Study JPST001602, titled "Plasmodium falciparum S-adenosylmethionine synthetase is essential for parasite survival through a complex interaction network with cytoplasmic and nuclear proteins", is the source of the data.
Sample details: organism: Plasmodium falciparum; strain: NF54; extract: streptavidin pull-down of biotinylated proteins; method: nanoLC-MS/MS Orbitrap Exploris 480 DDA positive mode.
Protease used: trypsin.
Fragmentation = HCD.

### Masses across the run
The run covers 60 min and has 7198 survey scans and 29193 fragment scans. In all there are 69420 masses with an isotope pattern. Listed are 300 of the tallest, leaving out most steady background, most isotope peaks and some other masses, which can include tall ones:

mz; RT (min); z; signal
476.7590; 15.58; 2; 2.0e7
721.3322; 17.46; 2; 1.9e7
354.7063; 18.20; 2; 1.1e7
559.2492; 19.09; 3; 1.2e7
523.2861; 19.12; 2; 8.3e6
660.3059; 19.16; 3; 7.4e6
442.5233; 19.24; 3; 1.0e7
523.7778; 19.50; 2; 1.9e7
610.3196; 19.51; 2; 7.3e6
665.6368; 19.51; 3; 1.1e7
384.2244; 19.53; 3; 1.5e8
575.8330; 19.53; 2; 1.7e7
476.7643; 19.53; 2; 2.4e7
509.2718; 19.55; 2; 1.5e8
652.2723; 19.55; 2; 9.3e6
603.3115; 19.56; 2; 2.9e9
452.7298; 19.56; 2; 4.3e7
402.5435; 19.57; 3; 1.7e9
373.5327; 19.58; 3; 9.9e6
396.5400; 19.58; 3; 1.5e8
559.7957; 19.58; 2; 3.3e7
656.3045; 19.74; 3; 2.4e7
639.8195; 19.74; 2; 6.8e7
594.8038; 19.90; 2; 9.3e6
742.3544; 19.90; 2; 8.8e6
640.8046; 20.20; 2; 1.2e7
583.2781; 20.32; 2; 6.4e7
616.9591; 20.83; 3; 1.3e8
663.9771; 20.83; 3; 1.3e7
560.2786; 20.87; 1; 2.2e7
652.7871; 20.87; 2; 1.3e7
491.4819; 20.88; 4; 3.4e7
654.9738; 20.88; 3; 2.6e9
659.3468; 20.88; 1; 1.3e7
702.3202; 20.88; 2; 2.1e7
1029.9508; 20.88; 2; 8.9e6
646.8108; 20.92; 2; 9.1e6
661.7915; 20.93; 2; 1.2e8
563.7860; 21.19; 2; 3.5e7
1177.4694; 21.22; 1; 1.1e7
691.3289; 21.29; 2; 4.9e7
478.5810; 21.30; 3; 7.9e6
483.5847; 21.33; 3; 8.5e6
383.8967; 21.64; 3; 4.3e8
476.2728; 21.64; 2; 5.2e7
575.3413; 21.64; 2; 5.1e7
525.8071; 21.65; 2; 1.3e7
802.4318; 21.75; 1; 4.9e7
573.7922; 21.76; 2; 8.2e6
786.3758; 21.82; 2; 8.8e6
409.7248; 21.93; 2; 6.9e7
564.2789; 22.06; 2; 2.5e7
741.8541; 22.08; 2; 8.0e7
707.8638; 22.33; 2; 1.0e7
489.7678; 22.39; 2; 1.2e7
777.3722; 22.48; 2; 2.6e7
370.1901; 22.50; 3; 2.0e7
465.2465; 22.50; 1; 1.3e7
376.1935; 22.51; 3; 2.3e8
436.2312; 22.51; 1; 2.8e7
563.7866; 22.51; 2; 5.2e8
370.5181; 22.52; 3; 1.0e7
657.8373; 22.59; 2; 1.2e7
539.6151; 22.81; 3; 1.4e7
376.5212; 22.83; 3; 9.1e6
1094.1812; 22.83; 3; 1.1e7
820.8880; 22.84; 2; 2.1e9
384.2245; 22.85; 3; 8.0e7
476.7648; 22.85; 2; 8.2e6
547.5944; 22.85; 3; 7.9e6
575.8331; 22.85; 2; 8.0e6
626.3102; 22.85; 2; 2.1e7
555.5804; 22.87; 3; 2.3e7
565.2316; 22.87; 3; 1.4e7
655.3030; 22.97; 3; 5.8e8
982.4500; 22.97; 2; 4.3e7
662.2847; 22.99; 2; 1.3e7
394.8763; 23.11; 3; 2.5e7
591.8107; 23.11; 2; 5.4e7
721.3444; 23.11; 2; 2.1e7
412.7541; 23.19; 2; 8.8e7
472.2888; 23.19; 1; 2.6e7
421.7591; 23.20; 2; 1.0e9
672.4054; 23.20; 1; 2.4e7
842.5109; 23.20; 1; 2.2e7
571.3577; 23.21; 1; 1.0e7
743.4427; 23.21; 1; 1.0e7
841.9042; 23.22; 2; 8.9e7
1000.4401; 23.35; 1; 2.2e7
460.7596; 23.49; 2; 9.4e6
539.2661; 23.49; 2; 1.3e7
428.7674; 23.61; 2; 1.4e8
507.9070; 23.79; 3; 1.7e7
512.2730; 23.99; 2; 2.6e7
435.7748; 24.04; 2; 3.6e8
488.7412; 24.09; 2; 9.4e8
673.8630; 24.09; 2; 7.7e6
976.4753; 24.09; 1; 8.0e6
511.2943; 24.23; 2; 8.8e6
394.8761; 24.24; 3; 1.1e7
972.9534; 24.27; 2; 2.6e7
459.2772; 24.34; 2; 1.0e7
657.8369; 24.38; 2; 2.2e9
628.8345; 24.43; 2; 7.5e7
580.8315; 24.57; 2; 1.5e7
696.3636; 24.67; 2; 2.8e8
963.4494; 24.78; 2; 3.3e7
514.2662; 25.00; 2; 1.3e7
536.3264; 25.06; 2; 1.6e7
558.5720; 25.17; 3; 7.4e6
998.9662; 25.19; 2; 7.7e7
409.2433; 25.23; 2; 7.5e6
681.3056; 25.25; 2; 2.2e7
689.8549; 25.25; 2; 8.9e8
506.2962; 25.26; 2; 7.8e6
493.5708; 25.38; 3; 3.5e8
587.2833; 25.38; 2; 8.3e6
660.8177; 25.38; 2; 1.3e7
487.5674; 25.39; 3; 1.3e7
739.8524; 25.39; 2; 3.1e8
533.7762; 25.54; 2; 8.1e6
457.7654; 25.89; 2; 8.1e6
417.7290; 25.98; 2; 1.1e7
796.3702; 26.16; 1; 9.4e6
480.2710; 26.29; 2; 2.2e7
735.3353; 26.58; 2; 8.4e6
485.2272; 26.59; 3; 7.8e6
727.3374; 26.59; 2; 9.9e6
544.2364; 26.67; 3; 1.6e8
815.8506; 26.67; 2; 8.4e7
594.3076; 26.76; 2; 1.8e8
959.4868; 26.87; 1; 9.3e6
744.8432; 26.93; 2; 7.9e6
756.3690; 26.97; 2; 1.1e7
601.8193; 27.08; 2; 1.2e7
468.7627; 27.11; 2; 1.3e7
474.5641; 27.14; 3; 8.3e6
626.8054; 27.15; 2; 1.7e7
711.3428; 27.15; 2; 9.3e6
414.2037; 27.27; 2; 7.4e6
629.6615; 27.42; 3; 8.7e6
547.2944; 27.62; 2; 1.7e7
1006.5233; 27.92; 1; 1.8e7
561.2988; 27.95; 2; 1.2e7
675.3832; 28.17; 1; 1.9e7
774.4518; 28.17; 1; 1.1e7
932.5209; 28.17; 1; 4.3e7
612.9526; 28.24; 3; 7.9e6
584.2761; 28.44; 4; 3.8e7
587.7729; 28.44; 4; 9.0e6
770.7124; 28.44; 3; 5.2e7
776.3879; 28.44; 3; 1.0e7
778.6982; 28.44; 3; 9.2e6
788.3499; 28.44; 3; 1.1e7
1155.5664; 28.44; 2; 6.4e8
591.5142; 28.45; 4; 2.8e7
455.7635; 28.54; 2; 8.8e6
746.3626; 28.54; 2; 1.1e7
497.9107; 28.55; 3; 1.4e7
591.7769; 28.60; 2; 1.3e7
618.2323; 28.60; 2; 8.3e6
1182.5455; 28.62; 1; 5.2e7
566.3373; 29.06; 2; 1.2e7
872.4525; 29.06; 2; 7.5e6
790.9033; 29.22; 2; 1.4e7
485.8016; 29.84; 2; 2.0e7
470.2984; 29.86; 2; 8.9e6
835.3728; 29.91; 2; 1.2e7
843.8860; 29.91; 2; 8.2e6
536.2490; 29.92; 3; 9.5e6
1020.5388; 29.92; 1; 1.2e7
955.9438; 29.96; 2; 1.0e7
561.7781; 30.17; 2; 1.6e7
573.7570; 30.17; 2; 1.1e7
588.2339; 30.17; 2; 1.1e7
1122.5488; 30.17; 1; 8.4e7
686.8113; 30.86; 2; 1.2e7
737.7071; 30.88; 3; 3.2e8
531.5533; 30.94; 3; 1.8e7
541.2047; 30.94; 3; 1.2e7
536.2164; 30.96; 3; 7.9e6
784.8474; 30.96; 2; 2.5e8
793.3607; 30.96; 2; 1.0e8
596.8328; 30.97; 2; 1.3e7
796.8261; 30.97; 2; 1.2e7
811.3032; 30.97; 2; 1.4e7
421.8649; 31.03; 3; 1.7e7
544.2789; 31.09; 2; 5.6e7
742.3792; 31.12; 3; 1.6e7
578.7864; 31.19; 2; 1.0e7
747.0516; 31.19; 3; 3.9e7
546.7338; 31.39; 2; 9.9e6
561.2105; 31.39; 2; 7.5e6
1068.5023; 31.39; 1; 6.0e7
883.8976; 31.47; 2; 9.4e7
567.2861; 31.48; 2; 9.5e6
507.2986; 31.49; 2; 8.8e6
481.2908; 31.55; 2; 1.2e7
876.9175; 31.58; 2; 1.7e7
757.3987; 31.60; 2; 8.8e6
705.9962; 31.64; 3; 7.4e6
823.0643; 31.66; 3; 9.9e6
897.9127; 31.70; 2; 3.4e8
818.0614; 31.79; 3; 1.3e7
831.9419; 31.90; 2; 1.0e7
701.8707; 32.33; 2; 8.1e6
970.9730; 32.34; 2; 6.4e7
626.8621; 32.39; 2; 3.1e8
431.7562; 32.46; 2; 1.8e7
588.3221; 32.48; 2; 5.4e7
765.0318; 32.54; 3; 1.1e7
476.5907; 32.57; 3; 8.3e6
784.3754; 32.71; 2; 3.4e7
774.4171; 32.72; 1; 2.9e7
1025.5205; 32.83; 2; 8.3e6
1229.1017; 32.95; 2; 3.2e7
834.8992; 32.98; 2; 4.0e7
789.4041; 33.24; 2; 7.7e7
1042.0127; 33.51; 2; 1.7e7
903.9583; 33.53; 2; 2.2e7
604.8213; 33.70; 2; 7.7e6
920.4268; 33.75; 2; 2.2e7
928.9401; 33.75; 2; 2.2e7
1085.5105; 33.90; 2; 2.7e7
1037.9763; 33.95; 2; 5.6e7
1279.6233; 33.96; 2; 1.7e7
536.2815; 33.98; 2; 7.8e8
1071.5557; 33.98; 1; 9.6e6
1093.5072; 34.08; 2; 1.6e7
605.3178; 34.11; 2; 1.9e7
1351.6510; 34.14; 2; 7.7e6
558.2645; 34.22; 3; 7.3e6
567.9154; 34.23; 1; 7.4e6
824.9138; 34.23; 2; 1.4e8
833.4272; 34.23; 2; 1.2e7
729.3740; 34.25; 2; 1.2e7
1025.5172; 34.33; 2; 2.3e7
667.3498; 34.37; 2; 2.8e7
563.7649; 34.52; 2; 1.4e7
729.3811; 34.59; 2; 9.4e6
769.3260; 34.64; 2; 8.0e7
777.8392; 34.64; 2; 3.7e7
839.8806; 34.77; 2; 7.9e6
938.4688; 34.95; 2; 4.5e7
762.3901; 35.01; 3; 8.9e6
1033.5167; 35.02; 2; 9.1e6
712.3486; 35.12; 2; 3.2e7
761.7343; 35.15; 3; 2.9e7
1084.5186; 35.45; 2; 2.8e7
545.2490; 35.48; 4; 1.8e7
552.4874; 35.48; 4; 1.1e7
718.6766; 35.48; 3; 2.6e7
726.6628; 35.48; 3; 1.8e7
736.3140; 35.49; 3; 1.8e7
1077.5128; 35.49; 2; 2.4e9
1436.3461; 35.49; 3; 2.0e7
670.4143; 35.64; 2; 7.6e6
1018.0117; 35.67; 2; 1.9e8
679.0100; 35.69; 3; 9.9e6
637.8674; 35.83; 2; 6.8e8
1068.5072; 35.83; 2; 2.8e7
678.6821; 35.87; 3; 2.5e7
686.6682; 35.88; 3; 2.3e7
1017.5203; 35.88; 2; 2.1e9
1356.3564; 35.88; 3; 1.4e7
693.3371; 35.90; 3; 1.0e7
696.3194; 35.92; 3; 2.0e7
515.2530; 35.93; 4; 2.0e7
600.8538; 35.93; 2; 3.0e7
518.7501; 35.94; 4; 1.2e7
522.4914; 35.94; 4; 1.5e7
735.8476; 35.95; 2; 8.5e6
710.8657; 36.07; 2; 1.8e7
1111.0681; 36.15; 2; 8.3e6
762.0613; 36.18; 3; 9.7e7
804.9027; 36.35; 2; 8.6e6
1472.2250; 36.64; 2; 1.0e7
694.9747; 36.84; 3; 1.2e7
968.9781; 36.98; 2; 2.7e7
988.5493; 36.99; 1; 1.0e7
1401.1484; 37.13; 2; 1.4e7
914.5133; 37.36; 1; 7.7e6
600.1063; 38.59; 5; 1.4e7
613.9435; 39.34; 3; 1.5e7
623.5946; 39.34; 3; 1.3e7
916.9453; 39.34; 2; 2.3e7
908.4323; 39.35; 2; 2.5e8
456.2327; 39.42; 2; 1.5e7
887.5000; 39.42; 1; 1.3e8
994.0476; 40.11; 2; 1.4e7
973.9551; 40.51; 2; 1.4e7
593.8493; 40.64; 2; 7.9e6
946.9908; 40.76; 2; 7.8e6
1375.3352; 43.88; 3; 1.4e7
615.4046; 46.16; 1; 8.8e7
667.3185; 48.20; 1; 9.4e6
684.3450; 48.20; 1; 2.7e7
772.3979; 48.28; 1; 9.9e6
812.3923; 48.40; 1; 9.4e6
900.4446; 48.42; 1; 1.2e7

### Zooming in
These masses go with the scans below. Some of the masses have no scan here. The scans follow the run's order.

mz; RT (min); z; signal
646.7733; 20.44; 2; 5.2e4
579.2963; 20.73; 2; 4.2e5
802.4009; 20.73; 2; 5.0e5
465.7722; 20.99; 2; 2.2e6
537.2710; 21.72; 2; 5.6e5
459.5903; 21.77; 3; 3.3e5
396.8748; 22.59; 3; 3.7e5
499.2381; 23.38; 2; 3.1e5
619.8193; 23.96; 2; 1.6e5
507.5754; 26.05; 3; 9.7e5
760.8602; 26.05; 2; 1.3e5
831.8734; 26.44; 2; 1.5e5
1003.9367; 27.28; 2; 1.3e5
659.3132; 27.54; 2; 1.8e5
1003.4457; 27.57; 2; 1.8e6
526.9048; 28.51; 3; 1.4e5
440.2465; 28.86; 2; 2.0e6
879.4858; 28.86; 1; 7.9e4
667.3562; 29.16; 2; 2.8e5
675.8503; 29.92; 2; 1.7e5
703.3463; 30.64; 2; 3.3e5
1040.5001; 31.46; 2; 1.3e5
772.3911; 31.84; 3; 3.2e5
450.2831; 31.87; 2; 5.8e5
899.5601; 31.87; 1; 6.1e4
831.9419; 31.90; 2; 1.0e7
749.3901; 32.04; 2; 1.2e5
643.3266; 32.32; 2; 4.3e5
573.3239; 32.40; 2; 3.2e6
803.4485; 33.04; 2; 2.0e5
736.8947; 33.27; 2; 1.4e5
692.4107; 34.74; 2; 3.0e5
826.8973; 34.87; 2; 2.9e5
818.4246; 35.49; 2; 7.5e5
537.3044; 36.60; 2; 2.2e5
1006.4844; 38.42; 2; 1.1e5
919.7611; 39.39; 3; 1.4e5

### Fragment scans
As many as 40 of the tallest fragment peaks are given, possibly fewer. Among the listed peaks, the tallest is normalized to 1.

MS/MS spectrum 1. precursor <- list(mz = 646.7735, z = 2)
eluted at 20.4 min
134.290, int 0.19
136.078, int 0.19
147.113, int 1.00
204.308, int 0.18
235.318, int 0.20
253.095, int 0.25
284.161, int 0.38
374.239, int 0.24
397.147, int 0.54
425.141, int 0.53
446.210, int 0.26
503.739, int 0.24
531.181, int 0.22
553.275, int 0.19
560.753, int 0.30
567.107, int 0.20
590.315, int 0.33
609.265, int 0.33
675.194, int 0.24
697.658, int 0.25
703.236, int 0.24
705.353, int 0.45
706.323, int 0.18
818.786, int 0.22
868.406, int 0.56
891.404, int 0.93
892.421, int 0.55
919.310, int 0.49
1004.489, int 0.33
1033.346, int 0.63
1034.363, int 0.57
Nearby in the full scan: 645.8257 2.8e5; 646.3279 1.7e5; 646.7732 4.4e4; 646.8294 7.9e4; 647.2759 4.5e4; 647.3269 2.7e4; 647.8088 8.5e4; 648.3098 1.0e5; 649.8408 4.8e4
Candidate sequences: {"GDDHYDSENIK": "almost certain, 99%"}
Peak identities:
147.113: y1+
1033.346: b9+
868.406: y7+
397.147: a4+
425.141: b4+
919.310: b8+
705.353: y6+
590.315: y5+
609.265: y10-H2O++
560.753: y9++
253.095: int. DH
374.239: y3+
703.236: b6+
531.181: int. DDHY
136.078: Imm-Y

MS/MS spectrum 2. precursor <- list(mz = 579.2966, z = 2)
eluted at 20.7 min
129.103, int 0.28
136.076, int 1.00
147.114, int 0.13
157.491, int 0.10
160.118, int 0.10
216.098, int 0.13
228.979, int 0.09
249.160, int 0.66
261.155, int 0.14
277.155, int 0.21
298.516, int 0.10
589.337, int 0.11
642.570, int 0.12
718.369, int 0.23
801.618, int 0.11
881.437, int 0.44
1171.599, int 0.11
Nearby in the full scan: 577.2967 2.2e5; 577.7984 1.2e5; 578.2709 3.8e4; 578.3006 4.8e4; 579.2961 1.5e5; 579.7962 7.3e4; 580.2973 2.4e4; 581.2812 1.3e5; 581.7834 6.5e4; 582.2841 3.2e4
Candidate sequences: {"LYYESQINK": "almost certain, 99%"}
Peak identities:
136.076: Imm-Y
249.160: a2+
881.437: y7+
129.103: y1-H2O+
718.369: y6+
277.155: b2+
261.155: y2+
216.098: int. SQ
147.114: y1+
589.337: y5+

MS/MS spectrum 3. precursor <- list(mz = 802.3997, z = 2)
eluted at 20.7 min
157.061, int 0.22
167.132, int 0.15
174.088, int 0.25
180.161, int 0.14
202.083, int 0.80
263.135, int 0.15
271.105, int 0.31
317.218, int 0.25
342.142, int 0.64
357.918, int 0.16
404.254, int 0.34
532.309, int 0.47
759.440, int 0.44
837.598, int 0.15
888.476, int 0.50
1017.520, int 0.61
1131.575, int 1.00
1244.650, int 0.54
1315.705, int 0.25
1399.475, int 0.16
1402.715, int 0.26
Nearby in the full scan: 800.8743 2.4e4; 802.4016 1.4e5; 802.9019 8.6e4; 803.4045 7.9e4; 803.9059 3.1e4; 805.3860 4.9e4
Candidate sequences: {"NSSALNEEQVQSGIK": "almost certain, 99%"}
Peak identities:
1131.575: y10+
202.083: b2+
342.142: b4-H2O+
1017.520: y9+
1244.650: y11+
888.476: y8+
532.309: y5+
759.440: y7+
404.254: y4+
271.105: b3-H2O+
1402.715: y13+
174.088: a2+
317.218: y3+
1315.705: y12+

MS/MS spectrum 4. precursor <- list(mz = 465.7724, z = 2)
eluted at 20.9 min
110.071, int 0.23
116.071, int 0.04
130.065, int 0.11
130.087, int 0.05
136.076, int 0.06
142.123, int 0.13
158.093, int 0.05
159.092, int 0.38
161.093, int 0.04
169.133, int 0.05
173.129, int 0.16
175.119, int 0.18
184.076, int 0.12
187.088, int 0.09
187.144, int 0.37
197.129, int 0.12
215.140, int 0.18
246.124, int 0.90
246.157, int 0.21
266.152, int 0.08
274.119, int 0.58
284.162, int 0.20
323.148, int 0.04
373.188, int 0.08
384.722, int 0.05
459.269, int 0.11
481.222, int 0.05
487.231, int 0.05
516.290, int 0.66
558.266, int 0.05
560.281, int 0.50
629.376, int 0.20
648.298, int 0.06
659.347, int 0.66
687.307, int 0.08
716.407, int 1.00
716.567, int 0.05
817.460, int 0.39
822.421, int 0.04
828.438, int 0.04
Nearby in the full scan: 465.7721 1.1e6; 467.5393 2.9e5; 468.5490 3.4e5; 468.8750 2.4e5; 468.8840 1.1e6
Candidate sequences: {"ITSIGGINR": "almost certain, 99%"}
Peak identities:
716.407: y7+
516.290: y5+
817.460: y8+
187.144: a2+
629.376: y6+
284.162: b3-H2O+
175.119: y1+
215.140: b2+
197.129: b2-H2O+
459.269: y4+
158.093: y1-NH3+

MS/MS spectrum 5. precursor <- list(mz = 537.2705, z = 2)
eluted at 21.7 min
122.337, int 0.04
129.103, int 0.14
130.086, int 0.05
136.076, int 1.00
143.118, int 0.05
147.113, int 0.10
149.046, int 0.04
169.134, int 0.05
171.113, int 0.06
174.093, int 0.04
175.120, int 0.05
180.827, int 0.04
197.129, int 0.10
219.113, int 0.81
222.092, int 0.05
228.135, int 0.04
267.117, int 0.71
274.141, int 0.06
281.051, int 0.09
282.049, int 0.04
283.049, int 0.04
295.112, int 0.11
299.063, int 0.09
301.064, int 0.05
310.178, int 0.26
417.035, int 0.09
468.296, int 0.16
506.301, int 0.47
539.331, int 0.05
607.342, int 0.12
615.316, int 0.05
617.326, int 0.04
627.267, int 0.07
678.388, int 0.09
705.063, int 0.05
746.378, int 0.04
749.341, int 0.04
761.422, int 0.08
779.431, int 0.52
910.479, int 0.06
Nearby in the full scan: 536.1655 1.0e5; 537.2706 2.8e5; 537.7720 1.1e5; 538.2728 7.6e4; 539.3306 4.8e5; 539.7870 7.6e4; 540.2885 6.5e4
Candidate sequences: {"YMTATPVYK": "almost certain, 99%"}
Peak identities:
136.076: Imm-Y
267.117: a2+
779.431: y7+
506.301: y4+
310.178: y2+
129.103: y1-H2O+
607.342: y5+
295.112: b2+
197.129: int. PV
147.113: y1+
678.388: y6+
761.422: y7-H2O+
274.141: int. TAT
910.479: y8+
169.134: int. PV-CO
130.086: y1-NH3+

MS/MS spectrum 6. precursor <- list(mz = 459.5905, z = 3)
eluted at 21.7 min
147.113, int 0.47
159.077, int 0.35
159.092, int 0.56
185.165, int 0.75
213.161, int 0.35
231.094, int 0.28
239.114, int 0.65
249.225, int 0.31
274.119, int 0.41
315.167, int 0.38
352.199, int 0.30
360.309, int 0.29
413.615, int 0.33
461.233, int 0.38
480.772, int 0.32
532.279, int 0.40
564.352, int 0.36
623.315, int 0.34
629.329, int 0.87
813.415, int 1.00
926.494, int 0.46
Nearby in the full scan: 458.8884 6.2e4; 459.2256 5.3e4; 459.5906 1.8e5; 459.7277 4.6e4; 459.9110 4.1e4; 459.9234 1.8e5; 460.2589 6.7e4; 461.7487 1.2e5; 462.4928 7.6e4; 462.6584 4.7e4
Candidate sequences: {"IVTHLPSPADAQK": "almost certain, 99%"}
Peak identities:
813.415: y8+
629.329: y6+
185.165: a2+
239.114: int. TH
147.113: y1+
926.494: y9+
532.279: y5+
315.167: y6++
461.233: y4+
564.352: b5+
213.161: b2+
352.199: int. THL

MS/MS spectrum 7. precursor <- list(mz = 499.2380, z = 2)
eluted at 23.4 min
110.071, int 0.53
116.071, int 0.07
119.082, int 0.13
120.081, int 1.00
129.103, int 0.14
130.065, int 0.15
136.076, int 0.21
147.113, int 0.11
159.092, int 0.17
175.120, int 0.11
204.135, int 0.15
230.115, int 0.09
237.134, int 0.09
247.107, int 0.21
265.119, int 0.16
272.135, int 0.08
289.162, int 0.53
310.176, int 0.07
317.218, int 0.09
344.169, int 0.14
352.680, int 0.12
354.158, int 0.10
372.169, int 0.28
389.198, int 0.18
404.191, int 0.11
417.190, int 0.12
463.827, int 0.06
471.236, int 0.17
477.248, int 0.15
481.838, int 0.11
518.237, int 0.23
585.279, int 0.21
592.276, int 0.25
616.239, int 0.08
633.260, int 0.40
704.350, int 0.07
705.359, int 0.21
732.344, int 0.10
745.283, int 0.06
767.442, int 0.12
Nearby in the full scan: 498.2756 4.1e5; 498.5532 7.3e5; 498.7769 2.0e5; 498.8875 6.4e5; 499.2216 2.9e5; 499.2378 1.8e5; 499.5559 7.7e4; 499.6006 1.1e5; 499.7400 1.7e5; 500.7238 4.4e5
Candidate sequences: {"EYLDC(+57.02)LGK": "almost certain, 99%"}
Peak identities:
592.276: y5+
705.359: y6+
136.076: Imm-Y
265.119: a2+
477.248: y4+
204.135: y2+
129.103: y1-H2O+
147.113: y1+
317.218: y3+

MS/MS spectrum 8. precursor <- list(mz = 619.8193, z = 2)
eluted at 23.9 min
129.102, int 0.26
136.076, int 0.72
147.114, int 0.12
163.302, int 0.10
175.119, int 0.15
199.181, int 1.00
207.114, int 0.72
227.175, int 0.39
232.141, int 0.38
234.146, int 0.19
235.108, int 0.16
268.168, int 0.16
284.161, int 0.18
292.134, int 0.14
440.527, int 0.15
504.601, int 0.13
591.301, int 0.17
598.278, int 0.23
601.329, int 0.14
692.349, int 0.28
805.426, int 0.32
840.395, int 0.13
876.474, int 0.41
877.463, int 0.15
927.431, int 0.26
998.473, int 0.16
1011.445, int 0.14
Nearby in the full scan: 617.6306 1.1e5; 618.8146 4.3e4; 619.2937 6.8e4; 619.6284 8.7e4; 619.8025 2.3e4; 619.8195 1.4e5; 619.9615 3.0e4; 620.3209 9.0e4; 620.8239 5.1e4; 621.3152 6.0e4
Candidate sequences: {"AYQALTDEISK": "almost certain, 99%"}
Peak identities:
207.114: a2+
136.076: Imm-Y
876.474: y8+
805.426: y7+
692.349: y6+
129.102: y1-H2O+
234.146: y2+
591.301: y5+
235.108: b2+
147.114: y1+

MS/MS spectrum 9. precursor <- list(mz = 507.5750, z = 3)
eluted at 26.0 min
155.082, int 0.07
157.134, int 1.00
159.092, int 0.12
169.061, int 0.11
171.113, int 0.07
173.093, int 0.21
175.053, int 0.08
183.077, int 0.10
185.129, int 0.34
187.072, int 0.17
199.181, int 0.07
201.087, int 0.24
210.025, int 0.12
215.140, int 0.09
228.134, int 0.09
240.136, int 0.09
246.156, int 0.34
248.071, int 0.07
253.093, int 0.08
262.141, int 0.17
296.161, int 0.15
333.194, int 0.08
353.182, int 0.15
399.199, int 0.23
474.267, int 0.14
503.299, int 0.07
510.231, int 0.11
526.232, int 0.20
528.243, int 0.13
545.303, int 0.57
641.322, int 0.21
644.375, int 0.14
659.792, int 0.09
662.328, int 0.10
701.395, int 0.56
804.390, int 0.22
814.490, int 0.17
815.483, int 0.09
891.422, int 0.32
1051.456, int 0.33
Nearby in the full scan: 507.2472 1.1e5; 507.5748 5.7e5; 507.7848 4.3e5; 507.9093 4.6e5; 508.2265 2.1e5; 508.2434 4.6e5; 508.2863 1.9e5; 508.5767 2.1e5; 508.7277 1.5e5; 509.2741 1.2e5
Candidate sequences: {"ALEGVC(+57.02)SYLEHDK": "almost certain, 99%"}
Peak identities:
157.134: a2+
185.129: b2+
1051.456: y8+
891.422: y7+
399.199: y3+
804.390: y6+
641.322: y5+
526.232: y8++
262.141: y2+
187.072: int. EG
296.161: b3-H2O+
353.182: b4-H2O+
528.243: y4+
169.061: int. EG-H2O
510.231: y4-H2O+
659.792: y11-H2O++
253.093: int. HD
248.071: int. C(+57.02)S

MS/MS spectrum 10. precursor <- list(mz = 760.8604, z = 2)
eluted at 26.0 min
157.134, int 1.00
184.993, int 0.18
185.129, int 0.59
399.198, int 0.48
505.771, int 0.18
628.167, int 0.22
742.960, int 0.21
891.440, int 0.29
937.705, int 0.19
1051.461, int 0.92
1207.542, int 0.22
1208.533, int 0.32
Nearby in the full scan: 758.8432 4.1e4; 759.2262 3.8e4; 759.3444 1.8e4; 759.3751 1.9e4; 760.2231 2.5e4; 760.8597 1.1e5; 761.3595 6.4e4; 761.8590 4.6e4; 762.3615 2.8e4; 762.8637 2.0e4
Same neutral mass as scan 9, in a different charge state and at about the same time. Recurring here: that scan's b2+, y3+ and y8+.
Candidate sequences: {"ALEGVC(+57.02)SYLEHDK": "highly likely, 90%"}
Peak identities:
157.134: a2+
1051.461: y8+
185.129: b2+
399.198: y3+
1207.542: y10+

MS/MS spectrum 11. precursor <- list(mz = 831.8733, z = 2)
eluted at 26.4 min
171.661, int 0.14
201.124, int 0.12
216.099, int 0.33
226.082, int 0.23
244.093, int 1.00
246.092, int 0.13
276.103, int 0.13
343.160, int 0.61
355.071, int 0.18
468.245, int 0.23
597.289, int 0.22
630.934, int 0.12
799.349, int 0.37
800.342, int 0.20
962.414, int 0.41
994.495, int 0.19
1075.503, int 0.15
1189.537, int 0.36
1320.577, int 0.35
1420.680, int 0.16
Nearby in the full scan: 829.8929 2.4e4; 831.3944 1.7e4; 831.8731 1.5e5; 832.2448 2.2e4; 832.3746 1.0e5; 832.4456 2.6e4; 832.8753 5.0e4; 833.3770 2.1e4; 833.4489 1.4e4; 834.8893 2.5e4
Candidate sequences: {"NEVMNLYSDEGYTK": "almost certain, 99%"}
Peak identities:
244.093: b2+
343.160: b3+
962.414: y8+
799.349: y7+
1189.537: y10+
1320.577: y11+
216.099: a2+
468.245: y4+
226.082: b2-H2O+
597.289: y5+
1075.503: y9+
246.092: int. MN

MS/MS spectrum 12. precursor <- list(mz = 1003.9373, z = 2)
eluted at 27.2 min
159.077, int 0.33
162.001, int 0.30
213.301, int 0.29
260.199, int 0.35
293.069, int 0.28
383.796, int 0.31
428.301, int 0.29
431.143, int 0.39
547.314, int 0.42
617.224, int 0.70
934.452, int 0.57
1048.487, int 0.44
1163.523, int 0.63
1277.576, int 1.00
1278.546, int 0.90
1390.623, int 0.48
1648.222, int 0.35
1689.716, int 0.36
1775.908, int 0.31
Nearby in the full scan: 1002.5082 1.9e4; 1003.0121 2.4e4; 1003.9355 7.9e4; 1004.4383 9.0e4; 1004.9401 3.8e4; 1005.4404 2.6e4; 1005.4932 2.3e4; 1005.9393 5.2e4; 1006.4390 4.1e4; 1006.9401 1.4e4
Candidate sequences: {"DAEDWLNN(+0.98)NSNADSEALK": "more likely than not, 70%", "DAEDWLNNN(+0.98)SNADSEALK": "less likely, 15%"}
Peak identities for the first candidate:
1277.576: y12+
617.224: b5+
1163.523: y11+
934.452: y9+
1048.487: y10+
547.314: y5+
431.143: b4+
260.199: y2+
159.077: a2+

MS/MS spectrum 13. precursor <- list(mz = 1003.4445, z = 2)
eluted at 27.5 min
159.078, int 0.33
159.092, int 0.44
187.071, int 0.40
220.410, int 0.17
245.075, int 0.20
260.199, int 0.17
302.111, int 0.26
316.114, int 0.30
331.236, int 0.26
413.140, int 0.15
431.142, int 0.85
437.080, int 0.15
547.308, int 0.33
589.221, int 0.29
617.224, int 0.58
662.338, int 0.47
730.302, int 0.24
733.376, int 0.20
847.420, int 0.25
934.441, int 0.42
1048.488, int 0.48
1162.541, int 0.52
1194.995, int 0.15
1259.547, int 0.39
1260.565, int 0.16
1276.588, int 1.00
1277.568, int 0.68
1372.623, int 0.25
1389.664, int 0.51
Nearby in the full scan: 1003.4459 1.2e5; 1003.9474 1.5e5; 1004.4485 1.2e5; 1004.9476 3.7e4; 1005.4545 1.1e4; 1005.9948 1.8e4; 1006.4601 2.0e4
Candidate sequences: {"DAEDWLNNNSNADSEALK": "almost certain, 99%"}
Peak identities:
1276.588: y12+
431.142: b4+
617.224: b5+
1162.541: y11+
1389.664: y13+
1048.488: y10+
662.338: y6+
159.092: Imm-W
934.441: y9+
187.071: b2+
1259.547: y12-NH3+
159.078: a2+
547.308: y5+
316.114: b3+
331.236: y3+
847.420: y8+
1372.623: y13-NH3+
730.302: b6+
733.376: y7+
260.199: y2+

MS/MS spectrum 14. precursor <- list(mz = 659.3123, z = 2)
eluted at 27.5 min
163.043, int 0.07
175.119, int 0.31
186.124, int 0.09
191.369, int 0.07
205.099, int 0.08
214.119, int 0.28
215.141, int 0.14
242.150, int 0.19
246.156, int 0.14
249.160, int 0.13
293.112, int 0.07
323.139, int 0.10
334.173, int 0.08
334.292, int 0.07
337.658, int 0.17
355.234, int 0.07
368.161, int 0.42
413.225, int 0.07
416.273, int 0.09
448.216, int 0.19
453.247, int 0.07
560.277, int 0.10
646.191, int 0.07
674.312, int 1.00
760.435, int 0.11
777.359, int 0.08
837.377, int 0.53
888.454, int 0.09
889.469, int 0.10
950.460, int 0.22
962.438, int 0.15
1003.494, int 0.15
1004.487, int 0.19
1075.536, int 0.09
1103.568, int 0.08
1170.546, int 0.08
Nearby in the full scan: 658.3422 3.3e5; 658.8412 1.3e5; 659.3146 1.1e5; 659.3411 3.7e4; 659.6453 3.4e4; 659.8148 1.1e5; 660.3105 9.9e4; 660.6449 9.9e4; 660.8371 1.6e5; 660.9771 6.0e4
Candidate sequences: {"FGYLYPEGTDR": "almost certain, 99%"}
Peak identities:
674.312: y6+
837.377: y7+
368.161: b3+
175.119: y1+
950.460: y8+
448.216: y4+
337.658: y6++
205.099: b2+
1170.546: y10+

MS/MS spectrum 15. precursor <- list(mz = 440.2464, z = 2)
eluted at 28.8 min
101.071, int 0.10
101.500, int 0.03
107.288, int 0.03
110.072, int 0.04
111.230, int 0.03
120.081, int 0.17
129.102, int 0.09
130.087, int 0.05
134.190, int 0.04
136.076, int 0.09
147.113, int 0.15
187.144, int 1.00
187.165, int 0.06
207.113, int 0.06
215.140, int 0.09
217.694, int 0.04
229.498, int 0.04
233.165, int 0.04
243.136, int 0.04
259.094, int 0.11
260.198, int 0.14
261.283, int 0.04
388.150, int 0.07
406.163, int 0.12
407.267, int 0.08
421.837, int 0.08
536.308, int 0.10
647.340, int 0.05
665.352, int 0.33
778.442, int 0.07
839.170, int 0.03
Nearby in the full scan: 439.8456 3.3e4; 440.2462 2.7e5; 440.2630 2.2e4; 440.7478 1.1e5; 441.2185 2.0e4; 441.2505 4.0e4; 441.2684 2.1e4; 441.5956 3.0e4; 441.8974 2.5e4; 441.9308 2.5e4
Candidate sequences: {"TLEEFLK": "almost certain, 99%"}
Peak identities:
187.144: a2+
665.352: y5+
120.081: Imm-F
147.113: y1+
260.198: y2+
406.163: int. EEF
259.094: int. EE
536.308: y4+
215.140: b2+
129.102: y1-H2O+
407.267: y3+
388.150: int. EEF-H2O
778.442: y6+
130.087: y1-NH3+
647.340: y5-H2O+
243.136: int. LE

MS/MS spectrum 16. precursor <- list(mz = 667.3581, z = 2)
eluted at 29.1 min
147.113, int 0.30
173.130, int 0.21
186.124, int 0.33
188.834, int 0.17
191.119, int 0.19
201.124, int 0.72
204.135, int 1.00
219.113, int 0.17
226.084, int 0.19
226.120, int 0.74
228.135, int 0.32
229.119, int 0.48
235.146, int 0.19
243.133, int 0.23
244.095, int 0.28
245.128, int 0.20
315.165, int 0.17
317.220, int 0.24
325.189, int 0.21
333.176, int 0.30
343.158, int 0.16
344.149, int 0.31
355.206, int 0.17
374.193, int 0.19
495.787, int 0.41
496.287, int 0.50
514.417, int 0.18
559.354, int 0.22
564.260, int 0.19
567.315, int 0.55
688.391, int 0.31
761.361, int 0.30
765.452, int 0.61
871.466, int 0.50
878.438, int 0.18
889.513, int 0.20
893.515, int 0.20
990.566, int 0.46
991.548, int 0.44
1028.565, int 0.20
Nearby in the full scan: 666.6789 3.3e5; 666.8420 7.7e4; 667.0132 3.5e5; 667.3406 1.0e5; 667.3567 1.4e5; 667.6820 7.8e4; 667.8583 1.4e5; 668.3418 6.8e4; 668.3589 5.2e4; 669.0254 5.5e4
Candidate sequences: {"LDDPQVVSYLGK": "almost certain, 99%"}
Peak identities:
204.135: y2+
226.120: int. PQ
201.124: a2+
765.452: y7+
567.315: y5+
496.287: y9++ isotope
229.119: b2+
990.566: y9+
495.787: y9++
186.124: y2-H2O+
228.135: int. QV
344.149: b3+
147.113: y1+
317.220: y3+
325.189: int. PQV
893.515: y8+

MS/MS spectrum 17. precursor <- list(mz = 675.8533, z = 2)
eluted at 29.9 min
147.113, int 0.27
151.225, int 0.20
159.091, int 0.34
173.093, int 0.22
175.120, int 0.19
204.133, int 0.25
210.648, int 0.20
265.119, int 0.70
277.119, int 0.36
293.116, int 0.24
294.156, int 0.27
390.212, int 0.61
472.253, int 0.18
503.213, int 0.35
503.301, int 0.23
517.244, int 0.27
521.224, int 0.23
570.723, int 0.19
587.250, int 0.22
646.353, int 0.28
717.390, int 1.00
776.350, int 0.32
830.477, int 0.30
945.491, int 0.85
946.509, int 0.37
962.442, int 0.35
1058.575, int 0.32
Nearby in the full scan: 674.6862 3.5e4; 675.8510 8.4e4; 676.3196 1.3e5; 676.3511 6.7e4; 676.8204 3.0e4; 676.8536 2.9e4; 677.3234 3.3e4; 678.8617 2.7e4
Candidate sequences: {"EYIDIALEQTR": "almost certain, 99%"}
Peak identities:
717.390: y6+
945.491: y8+
265.119: a2+
503.213: b4-H2O+
1058.575: y9+
830.477: y7+
646.353: y5+
293.116: b2+
521.224: b4+
175.120: y1+

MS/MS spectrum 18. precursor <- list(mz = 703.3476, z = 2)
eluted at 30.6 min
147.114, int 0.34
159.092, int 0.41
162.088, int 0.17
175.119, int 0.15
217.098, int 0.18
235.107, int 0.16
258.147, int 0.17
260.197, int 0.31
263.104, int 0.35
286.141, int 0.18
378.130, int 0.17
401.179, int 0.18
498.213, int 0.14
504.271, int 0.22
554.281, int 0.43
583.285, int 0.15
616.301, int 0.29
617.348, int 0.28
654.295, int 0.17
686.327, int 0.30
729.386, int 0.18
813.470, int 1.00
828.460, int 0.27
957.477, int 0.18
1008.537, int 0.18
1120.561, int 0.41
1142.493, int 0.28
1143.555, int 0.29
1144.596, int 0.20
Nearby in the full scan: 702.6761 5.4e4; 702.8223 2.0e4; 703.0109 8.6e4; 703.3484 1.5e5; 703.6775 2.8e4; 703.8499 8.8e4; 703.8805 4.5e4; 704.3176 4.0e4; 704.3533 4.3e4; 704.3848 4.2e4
Candidate sequences: {"FDDTNPVLEDIK": "almost certain, 99%"}
Peak identities:
813.470: y7+
554.281: int. PVLED
263.104: b2+
147.114: y1+
260.197: y2+
617.348: y5+
504.271: y4+
378.130: b3+
235.107: a2+

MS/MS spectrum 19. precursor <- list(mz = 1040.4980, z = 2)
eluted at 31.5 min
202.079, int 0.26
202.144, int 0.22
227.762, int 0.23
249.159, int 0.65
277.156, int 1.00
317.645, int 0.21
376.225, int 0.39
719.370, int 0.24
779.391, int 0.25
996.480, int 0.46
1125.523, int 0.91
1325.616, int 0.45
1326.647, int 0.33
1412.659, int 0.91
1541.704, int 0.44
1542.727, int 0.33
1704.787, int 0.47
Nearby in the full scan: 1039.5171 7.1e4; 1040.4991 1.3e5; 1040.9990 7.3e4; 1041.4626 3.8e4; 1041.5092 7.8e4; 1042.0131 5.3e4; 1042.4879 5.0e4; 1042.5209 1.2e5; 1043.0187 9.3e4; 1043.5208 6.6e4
Candidate sequences: {"LYVYESSIENYTSENLR": "almost certain, 99%"}
Peak identities:
277.156: b2+
1412.659: y12+
1125.523: y9+
249.159: a2+
1704.787: y14+
996.480: y8+
1541.704: y13+
376.225: b3+
719.370: y6+

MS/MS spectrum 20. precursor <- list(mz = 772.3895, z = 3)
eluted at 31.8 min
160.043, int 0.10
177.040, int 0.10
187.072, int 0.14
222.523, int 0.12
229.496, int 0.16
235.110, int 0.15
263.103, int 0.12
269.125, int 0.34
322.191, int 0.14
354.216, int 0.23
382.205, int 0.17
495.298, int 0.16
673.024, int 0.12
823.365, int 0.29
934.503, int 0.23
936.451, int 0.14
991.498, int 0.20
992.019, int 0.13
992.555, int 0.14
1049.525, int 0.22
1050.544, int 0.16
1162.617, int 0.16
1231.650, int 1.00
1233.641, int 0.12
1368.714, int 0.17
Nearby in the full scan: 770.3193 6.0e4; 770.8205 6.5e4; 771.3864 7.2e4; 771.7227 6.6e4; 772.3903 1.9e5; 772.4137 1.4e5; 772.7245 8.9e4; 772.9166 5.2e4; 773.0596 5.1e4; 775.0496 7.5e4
Candidate sequences: not identified

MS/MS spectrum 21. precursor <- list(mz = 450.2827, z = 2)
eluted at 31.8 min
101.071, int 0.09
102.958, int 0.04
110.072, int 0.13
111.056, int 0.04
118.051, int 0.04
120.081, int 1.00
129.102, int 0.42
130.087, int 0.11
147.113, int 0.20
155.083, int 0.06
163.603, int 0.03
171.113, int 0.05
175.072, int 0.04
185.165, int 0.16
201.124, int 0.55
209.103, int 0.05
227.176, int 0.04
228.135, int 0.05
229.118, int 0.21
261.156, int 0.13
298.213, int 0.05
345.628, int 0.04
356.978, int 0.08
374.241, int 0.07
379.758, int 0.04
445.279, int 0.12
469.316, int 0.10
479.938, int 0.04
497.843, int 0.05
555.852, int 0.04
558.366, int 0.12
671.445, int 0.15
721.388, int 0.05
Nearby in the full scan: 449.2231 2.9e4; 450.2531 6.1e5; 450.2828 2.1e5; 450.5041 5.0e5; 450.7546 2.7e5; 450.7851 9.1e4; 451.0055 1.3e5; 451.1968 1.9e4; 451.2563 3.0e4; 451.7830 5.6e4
Candidate sequences: {"DLLLAINK": "almost certain, 99%"}
Peak identities:
201.124: a2+
129.102: y1-H2O+
229.118: b2+
147.113: y1+
671.445: y6+
261.156: y2+
558.366: y5+
445.279: y4+
130.087: y1-NH3+
374.241: y3+
298.213: int. LLA

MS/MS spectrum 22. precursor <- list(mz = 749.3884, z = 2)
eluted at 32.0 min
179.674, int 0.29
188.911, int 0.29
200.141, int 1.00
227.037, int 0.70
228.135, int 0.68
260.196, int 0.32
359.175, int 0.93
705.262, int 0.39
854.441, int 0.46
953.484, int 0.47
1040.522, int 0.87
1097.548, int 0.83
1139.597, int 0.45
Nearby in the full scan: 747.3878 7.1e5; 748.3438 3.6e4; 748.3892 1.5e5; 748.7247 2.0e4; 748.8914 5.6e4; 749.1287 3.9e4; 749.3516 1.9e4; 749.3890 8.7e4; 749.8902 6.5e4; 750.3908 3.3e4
Candidate sequences: {"NLMVSVTSDYGALK": "highly likely, 90%"}
Peak identities:
200.141: a2+
359.175: b3+
1040.522: y10+
228.135: b2+
953.484: y9+
854.441: y8+
1139.597: y11+
260.196: y2+

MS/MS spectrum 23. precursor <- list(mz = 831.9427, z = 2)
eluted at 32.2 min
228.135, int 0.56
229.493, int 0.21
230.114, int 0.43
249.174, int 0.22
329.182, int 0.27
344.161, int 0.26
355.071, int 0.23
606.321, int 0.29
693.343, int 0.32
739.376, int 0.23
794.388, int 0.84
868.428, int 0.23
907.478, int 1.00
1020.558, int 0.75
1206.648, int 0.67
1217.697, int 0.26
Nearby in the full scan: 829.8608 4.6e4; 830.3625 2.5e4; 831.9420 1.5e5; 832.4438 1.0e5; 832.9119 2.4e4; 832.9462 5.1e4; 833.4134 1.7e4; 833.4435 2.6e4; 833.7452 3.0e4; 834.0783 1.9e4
Candidate sequences: unassigned

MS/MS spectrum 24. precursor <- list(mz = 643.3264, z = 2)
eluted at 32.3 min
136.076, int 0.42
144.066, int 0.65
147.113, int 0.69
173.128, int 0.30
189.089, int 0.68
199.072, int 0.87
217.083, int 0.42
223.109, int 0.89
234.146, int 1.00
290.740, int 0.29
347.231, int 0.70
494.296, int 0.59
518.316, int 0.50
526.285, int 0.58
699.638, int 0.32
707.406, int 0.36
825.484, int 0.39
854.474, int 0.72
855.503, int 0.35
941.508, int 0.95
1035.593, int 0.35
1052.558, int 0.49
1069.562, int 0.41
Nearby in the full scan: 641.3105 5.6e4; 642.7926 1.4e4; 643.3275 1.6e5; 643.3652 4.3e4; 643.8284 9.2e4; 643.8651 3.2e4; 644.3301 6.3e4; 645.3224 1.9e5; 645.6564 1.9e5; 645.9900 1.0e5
Candidate sequences: {"DTQSFNVFLSK": "almost certain, 99%"}
Peak identities:
234.146: y2+
941.508: y8+
199.072: b2-H2O+
854.474: y7+
347.231: y3+
147.113: y1+
189.089: a2+
494.296: y4+
526.285: y9-H2O++
1052.558: y9-NH3+
217.083: b2+
1069.562: y9+
707.406: y6+

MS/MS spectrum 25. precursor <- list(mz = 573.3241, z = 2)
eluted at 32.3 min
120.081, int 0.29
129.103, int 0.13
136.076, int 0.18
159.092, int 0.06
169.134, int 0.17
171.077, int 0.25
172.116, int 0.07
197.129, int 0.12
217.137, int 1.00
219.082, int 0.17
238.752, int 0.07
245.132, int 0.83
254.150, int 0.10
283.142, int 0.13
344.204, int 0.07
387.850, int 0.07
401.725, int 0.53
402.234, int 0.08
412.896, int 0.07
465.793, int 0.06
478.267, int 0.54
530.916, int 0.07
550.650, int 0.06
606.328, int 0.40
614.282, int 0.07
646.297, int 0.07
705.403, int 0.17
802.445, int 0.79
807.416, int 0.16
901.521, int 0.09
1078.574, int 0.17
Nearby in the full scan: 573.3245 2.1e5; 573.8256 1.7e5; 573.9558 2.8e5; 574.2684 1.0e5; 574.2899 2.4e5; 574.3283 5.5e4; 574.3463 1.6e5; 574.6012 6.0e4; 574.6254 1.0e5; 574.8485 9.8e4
Candidate sequences: {"MIVPVGAPSFK": "almost certain, 99%"}
Peak identities:
217.137: a2+
245.132: b2+
802.445: y8+
478.267: y4+
401.725: y8++
606.328: y6+
120.081: Imm-F
705.403: y7+
169.134: int. VP-CO
129.103: y1-H2O+
197.129: int. VP
254.150: int. PVG
901.521: y9+
344.204: b3+

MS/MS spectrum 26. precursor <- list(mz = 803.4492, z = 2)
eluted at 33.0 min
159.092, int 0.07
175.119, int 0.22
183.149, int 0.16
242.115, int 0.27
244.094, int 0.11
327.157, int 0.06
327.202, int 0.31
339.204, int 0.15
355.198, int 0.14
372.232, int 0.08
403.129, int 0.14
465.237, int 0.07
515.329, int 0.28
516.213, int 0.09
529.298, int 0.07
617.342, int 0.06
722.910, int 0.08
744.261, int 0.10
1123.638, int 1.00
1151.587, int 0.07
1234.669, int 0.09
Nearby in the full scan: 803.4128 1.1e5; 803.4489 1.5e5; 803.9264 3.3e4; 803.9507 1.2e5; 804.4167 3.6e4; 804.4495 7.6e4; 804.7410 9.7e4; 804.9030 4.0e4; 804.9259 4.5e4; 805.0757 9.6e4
Candidate sequences: no confident match

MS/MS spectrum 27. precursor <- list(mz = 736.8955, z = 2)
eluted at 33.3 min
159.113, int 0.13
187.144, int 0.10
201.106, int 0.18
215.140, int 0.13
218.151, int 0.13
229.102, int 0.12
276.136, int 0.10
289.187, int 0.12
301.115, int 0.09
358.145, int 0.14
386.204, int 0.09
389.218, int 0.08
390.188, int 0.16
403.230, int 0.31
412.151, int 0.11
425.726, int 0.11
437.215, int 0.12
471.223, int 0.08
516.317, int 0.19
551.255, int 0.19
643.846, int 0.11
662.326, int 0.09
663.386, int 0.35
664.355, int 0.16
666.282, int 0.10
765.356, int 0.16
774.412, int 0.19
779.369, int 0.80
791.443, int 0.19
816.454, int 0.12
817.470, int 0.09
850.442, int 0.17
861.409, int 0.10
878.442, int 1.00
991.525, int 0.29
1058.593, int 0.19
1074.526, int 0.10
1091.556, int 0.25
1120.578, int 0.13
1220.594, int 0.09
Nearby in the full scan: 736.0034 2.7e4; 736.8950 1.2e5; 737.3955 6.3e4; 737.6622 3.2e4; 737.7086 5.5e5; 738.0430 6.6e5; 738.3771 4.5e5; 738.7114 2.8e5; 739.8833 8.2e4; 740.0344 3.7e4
Candidate sequences: {"SVPMELLQSVQNK": "more likely than not, 65%"}
Peak identities:
1058.593: y9+
159.113: a2+
816.454: y7+
643.846: y11++
389.218: y3+

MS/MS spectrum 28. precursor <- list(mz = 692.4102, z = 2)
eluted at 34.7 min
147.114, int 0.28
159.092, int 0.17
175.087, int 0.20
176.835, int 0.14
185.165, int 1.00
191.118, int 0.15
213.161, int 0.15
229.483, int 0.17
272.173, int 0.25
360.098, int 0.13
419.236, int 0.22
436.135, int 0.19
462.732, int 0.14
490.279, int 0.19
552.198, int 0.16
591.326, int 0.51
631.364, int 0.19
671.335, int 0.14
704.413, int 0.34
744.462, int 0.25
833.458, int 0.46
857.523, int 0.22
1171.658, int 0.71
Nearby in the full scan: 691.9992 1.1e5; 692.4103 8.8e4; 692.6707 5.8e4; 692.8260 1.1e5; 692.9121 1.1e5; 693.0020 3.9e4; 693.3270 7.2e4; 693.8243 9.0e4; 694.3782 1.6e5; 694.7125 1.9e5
Candidate sequences: {"VIGQEIIIEEIK": "highly likely, 90%"}
Peak identities:
185.165: a2+
1171.658: y10+
147.114: y1+
744.462: y6+
857.523: y7+
631.364: y5+
213.161: b2+

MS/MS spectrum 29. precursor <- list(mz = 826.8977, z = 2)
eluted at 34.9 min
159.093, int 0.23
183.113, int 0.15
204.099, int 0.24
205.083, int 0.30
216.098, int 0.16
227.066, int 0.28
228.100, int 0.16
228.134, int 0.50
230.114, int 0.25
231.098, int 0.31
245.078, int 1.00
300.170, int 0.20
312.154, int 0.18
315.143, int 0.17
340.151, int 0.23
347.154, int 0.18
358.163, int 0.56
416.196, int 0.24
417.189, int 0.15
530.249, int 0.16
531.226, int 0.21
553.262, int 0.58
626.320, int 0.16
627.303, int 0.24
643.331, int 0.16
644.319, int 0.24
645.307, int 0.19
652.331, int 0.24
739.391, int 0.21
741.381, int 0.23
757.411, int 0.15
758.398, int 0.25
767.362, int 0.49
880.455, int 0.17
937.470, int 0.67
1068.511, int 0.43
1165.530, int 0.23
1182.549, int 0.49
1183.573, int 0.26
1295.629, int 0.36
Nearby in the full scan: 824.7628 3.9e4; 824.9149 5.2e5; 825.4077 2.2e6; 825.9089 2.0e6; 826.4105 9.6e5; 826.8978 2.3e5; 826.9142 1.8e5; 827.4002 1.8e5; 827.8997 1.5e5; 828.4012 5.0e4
Candidate sequences: {"EDILNMGIDVYNEK": "almost certain, 99%"}
Peak identities:
245.078: b2+
937.470: y8+
553.262: y4+
358.163: b3+
228.134: int. LN
1182.549: y10+
767.362: y6+
1068.511: y9+
1295.629: y11+
227.066: b2-H2O+
416.196: int. LNMG
652.331: y5+
340.151: b3-H2O+
1165.530: y10-NH3+
880.455: y7+

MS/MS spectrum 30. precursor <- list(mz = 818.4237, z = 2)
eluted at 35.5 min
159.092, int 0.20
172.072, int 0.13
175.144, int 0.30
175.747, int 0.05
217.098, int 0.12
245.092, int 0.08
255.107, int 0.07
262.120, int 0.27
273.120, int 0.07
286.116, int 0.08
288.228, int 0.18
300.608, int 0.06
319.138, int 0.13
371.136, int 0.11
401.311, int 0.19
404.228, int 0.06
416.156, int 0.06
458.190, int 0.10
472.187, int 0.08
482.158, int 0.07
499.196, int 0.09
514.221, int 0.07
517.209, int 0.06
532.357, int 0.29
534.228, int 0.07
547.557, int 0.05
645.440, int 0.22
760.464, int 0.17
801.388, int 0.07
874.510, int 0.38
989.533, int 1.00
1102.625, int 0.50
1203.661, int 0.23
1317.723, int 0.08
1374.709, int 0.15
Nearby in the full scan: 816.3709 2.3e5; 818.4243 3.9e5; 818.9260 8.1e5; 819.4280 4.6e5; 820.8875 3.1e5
Candidate sequences: {"GNFLQSC(+57.02)VQLRASR": "highly likely, 90%"}
Peak identities:
989.533: y8+
1374.709: b12+
319.138: b3+
172.072: b2+
1317.723: y11+

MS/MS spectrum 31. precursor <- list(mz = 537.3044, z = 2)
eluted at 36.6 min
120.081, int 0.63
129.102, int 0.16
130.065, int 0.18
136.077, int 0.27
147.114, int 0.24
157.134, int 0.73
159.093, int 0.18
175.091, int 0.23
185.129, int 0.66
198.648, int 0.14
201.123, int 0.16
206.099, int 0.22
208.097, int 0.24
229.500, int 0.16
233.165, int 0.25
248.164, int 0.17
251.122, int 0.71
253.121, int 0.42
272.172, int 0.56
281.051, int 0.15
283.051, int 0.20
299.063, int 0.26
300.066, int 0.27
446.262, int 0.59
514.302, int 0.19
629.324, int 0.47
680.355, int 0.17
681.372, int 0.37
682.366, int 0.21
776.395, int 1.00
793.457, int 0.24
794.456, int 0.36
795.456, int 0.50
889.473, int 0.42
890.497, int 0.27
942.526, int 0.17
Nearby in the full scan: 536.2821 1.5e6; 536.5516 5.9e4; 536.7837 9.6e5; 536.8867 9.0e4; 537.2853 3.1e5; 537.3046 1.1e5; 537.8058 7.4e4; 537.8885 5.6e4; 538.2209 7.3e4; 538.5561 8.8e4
Candidate sequences: {"ALLFDLEPR": "almost certain, 99%"}
Peak identities:
776.395: y6+
157.134: a2+
185.129: b2+
120.081: Imm-F
272.172: y2+
629.324: y5+
889.473: y7+
514.302: y4+

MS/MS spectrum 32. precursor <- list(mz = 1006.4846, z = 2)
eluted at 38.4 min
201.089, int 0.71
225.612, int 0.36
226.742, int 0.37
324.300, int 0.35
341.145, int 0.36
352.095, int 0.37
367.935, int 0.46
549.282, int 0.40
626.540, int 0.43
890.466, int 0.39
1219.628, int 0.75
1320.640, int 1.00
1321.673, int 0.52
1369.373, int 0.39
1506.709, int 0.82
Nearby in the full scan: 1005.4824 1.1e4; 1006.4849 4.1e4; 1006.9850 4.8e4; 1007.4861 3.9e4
Candidate sequences: {"AEASFWTAEEIDLSSDLK": "highly likely, 90%"}
Peak identities:
1320.640: y12+
1506.709: y13+
1219.628: y11+
201.089: b2+
549.282: y5+
890.466: y8+
341.145: b4-H2O+

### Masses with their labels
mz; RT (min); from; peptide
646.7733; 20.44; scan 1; GDDHYDSENIK
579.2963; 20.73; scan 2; LYYESQINK
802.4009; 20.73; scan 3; NSSALNEEQVQSGIK
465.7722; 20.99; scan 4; ITSIGGINR
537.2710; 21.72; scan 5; YMTATPVYK
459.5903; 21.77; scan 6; IVTHLPSPADAQK
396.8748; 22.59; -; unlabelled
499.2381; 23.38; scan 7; EYLDC(+57.02)LGK
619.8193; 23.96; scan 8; AYQALTDEISK
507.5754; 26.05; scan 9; ALEGVC(+57.02)SYLEHDK
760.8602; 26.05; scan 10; ALEGVC(+57.02)SYLEHDK
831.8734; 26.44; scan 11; NEVMNLYSDEGYTK
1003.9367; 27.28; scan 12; DAEDWLNN(+0.98)NSNADSEALK (site uncertain)
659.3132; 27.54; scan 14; FGYLYPEGTDR
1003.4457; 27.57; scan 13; DAEDWLNNNSNADSEALK
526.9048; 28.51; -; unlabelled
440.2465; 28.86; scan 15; TLEEFLK
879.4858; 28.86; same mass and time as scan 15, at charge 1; TLEEFLK
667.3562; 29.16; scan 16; LDDPQVVSYLGK
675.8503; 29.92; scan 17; EYIDIALEQTR
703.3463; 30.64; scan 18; FDDTNPVLEDIK
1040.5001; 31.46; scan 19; LYVYESSIENYTSENLR
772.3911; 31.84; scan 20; unlabelled
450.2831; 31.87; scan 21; DLLLAINK
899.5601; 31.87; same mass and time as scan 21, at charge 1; DLLLAINK
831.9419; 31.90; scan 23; unlabelled
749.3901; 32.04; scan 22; NLMVSVTSDYGALK
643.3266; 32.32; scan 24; DTQSFNVFLSK
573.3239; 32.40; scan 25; MIVPVGAPSFK
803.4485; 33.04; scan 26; unlabelled
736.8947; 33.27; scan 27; SVPMELLQSVQNK (uncertain)
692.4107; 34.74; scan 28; VIGQEIIIEEIK
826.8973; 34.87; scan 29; EDILNMGIDVYNEK
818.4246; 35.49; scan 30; GNFLQSC(+57.02)VQLRASR
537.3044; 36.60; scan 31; ALLFDLEPR
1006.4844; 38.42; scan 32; AEASFWTAEEIDLSSDLK
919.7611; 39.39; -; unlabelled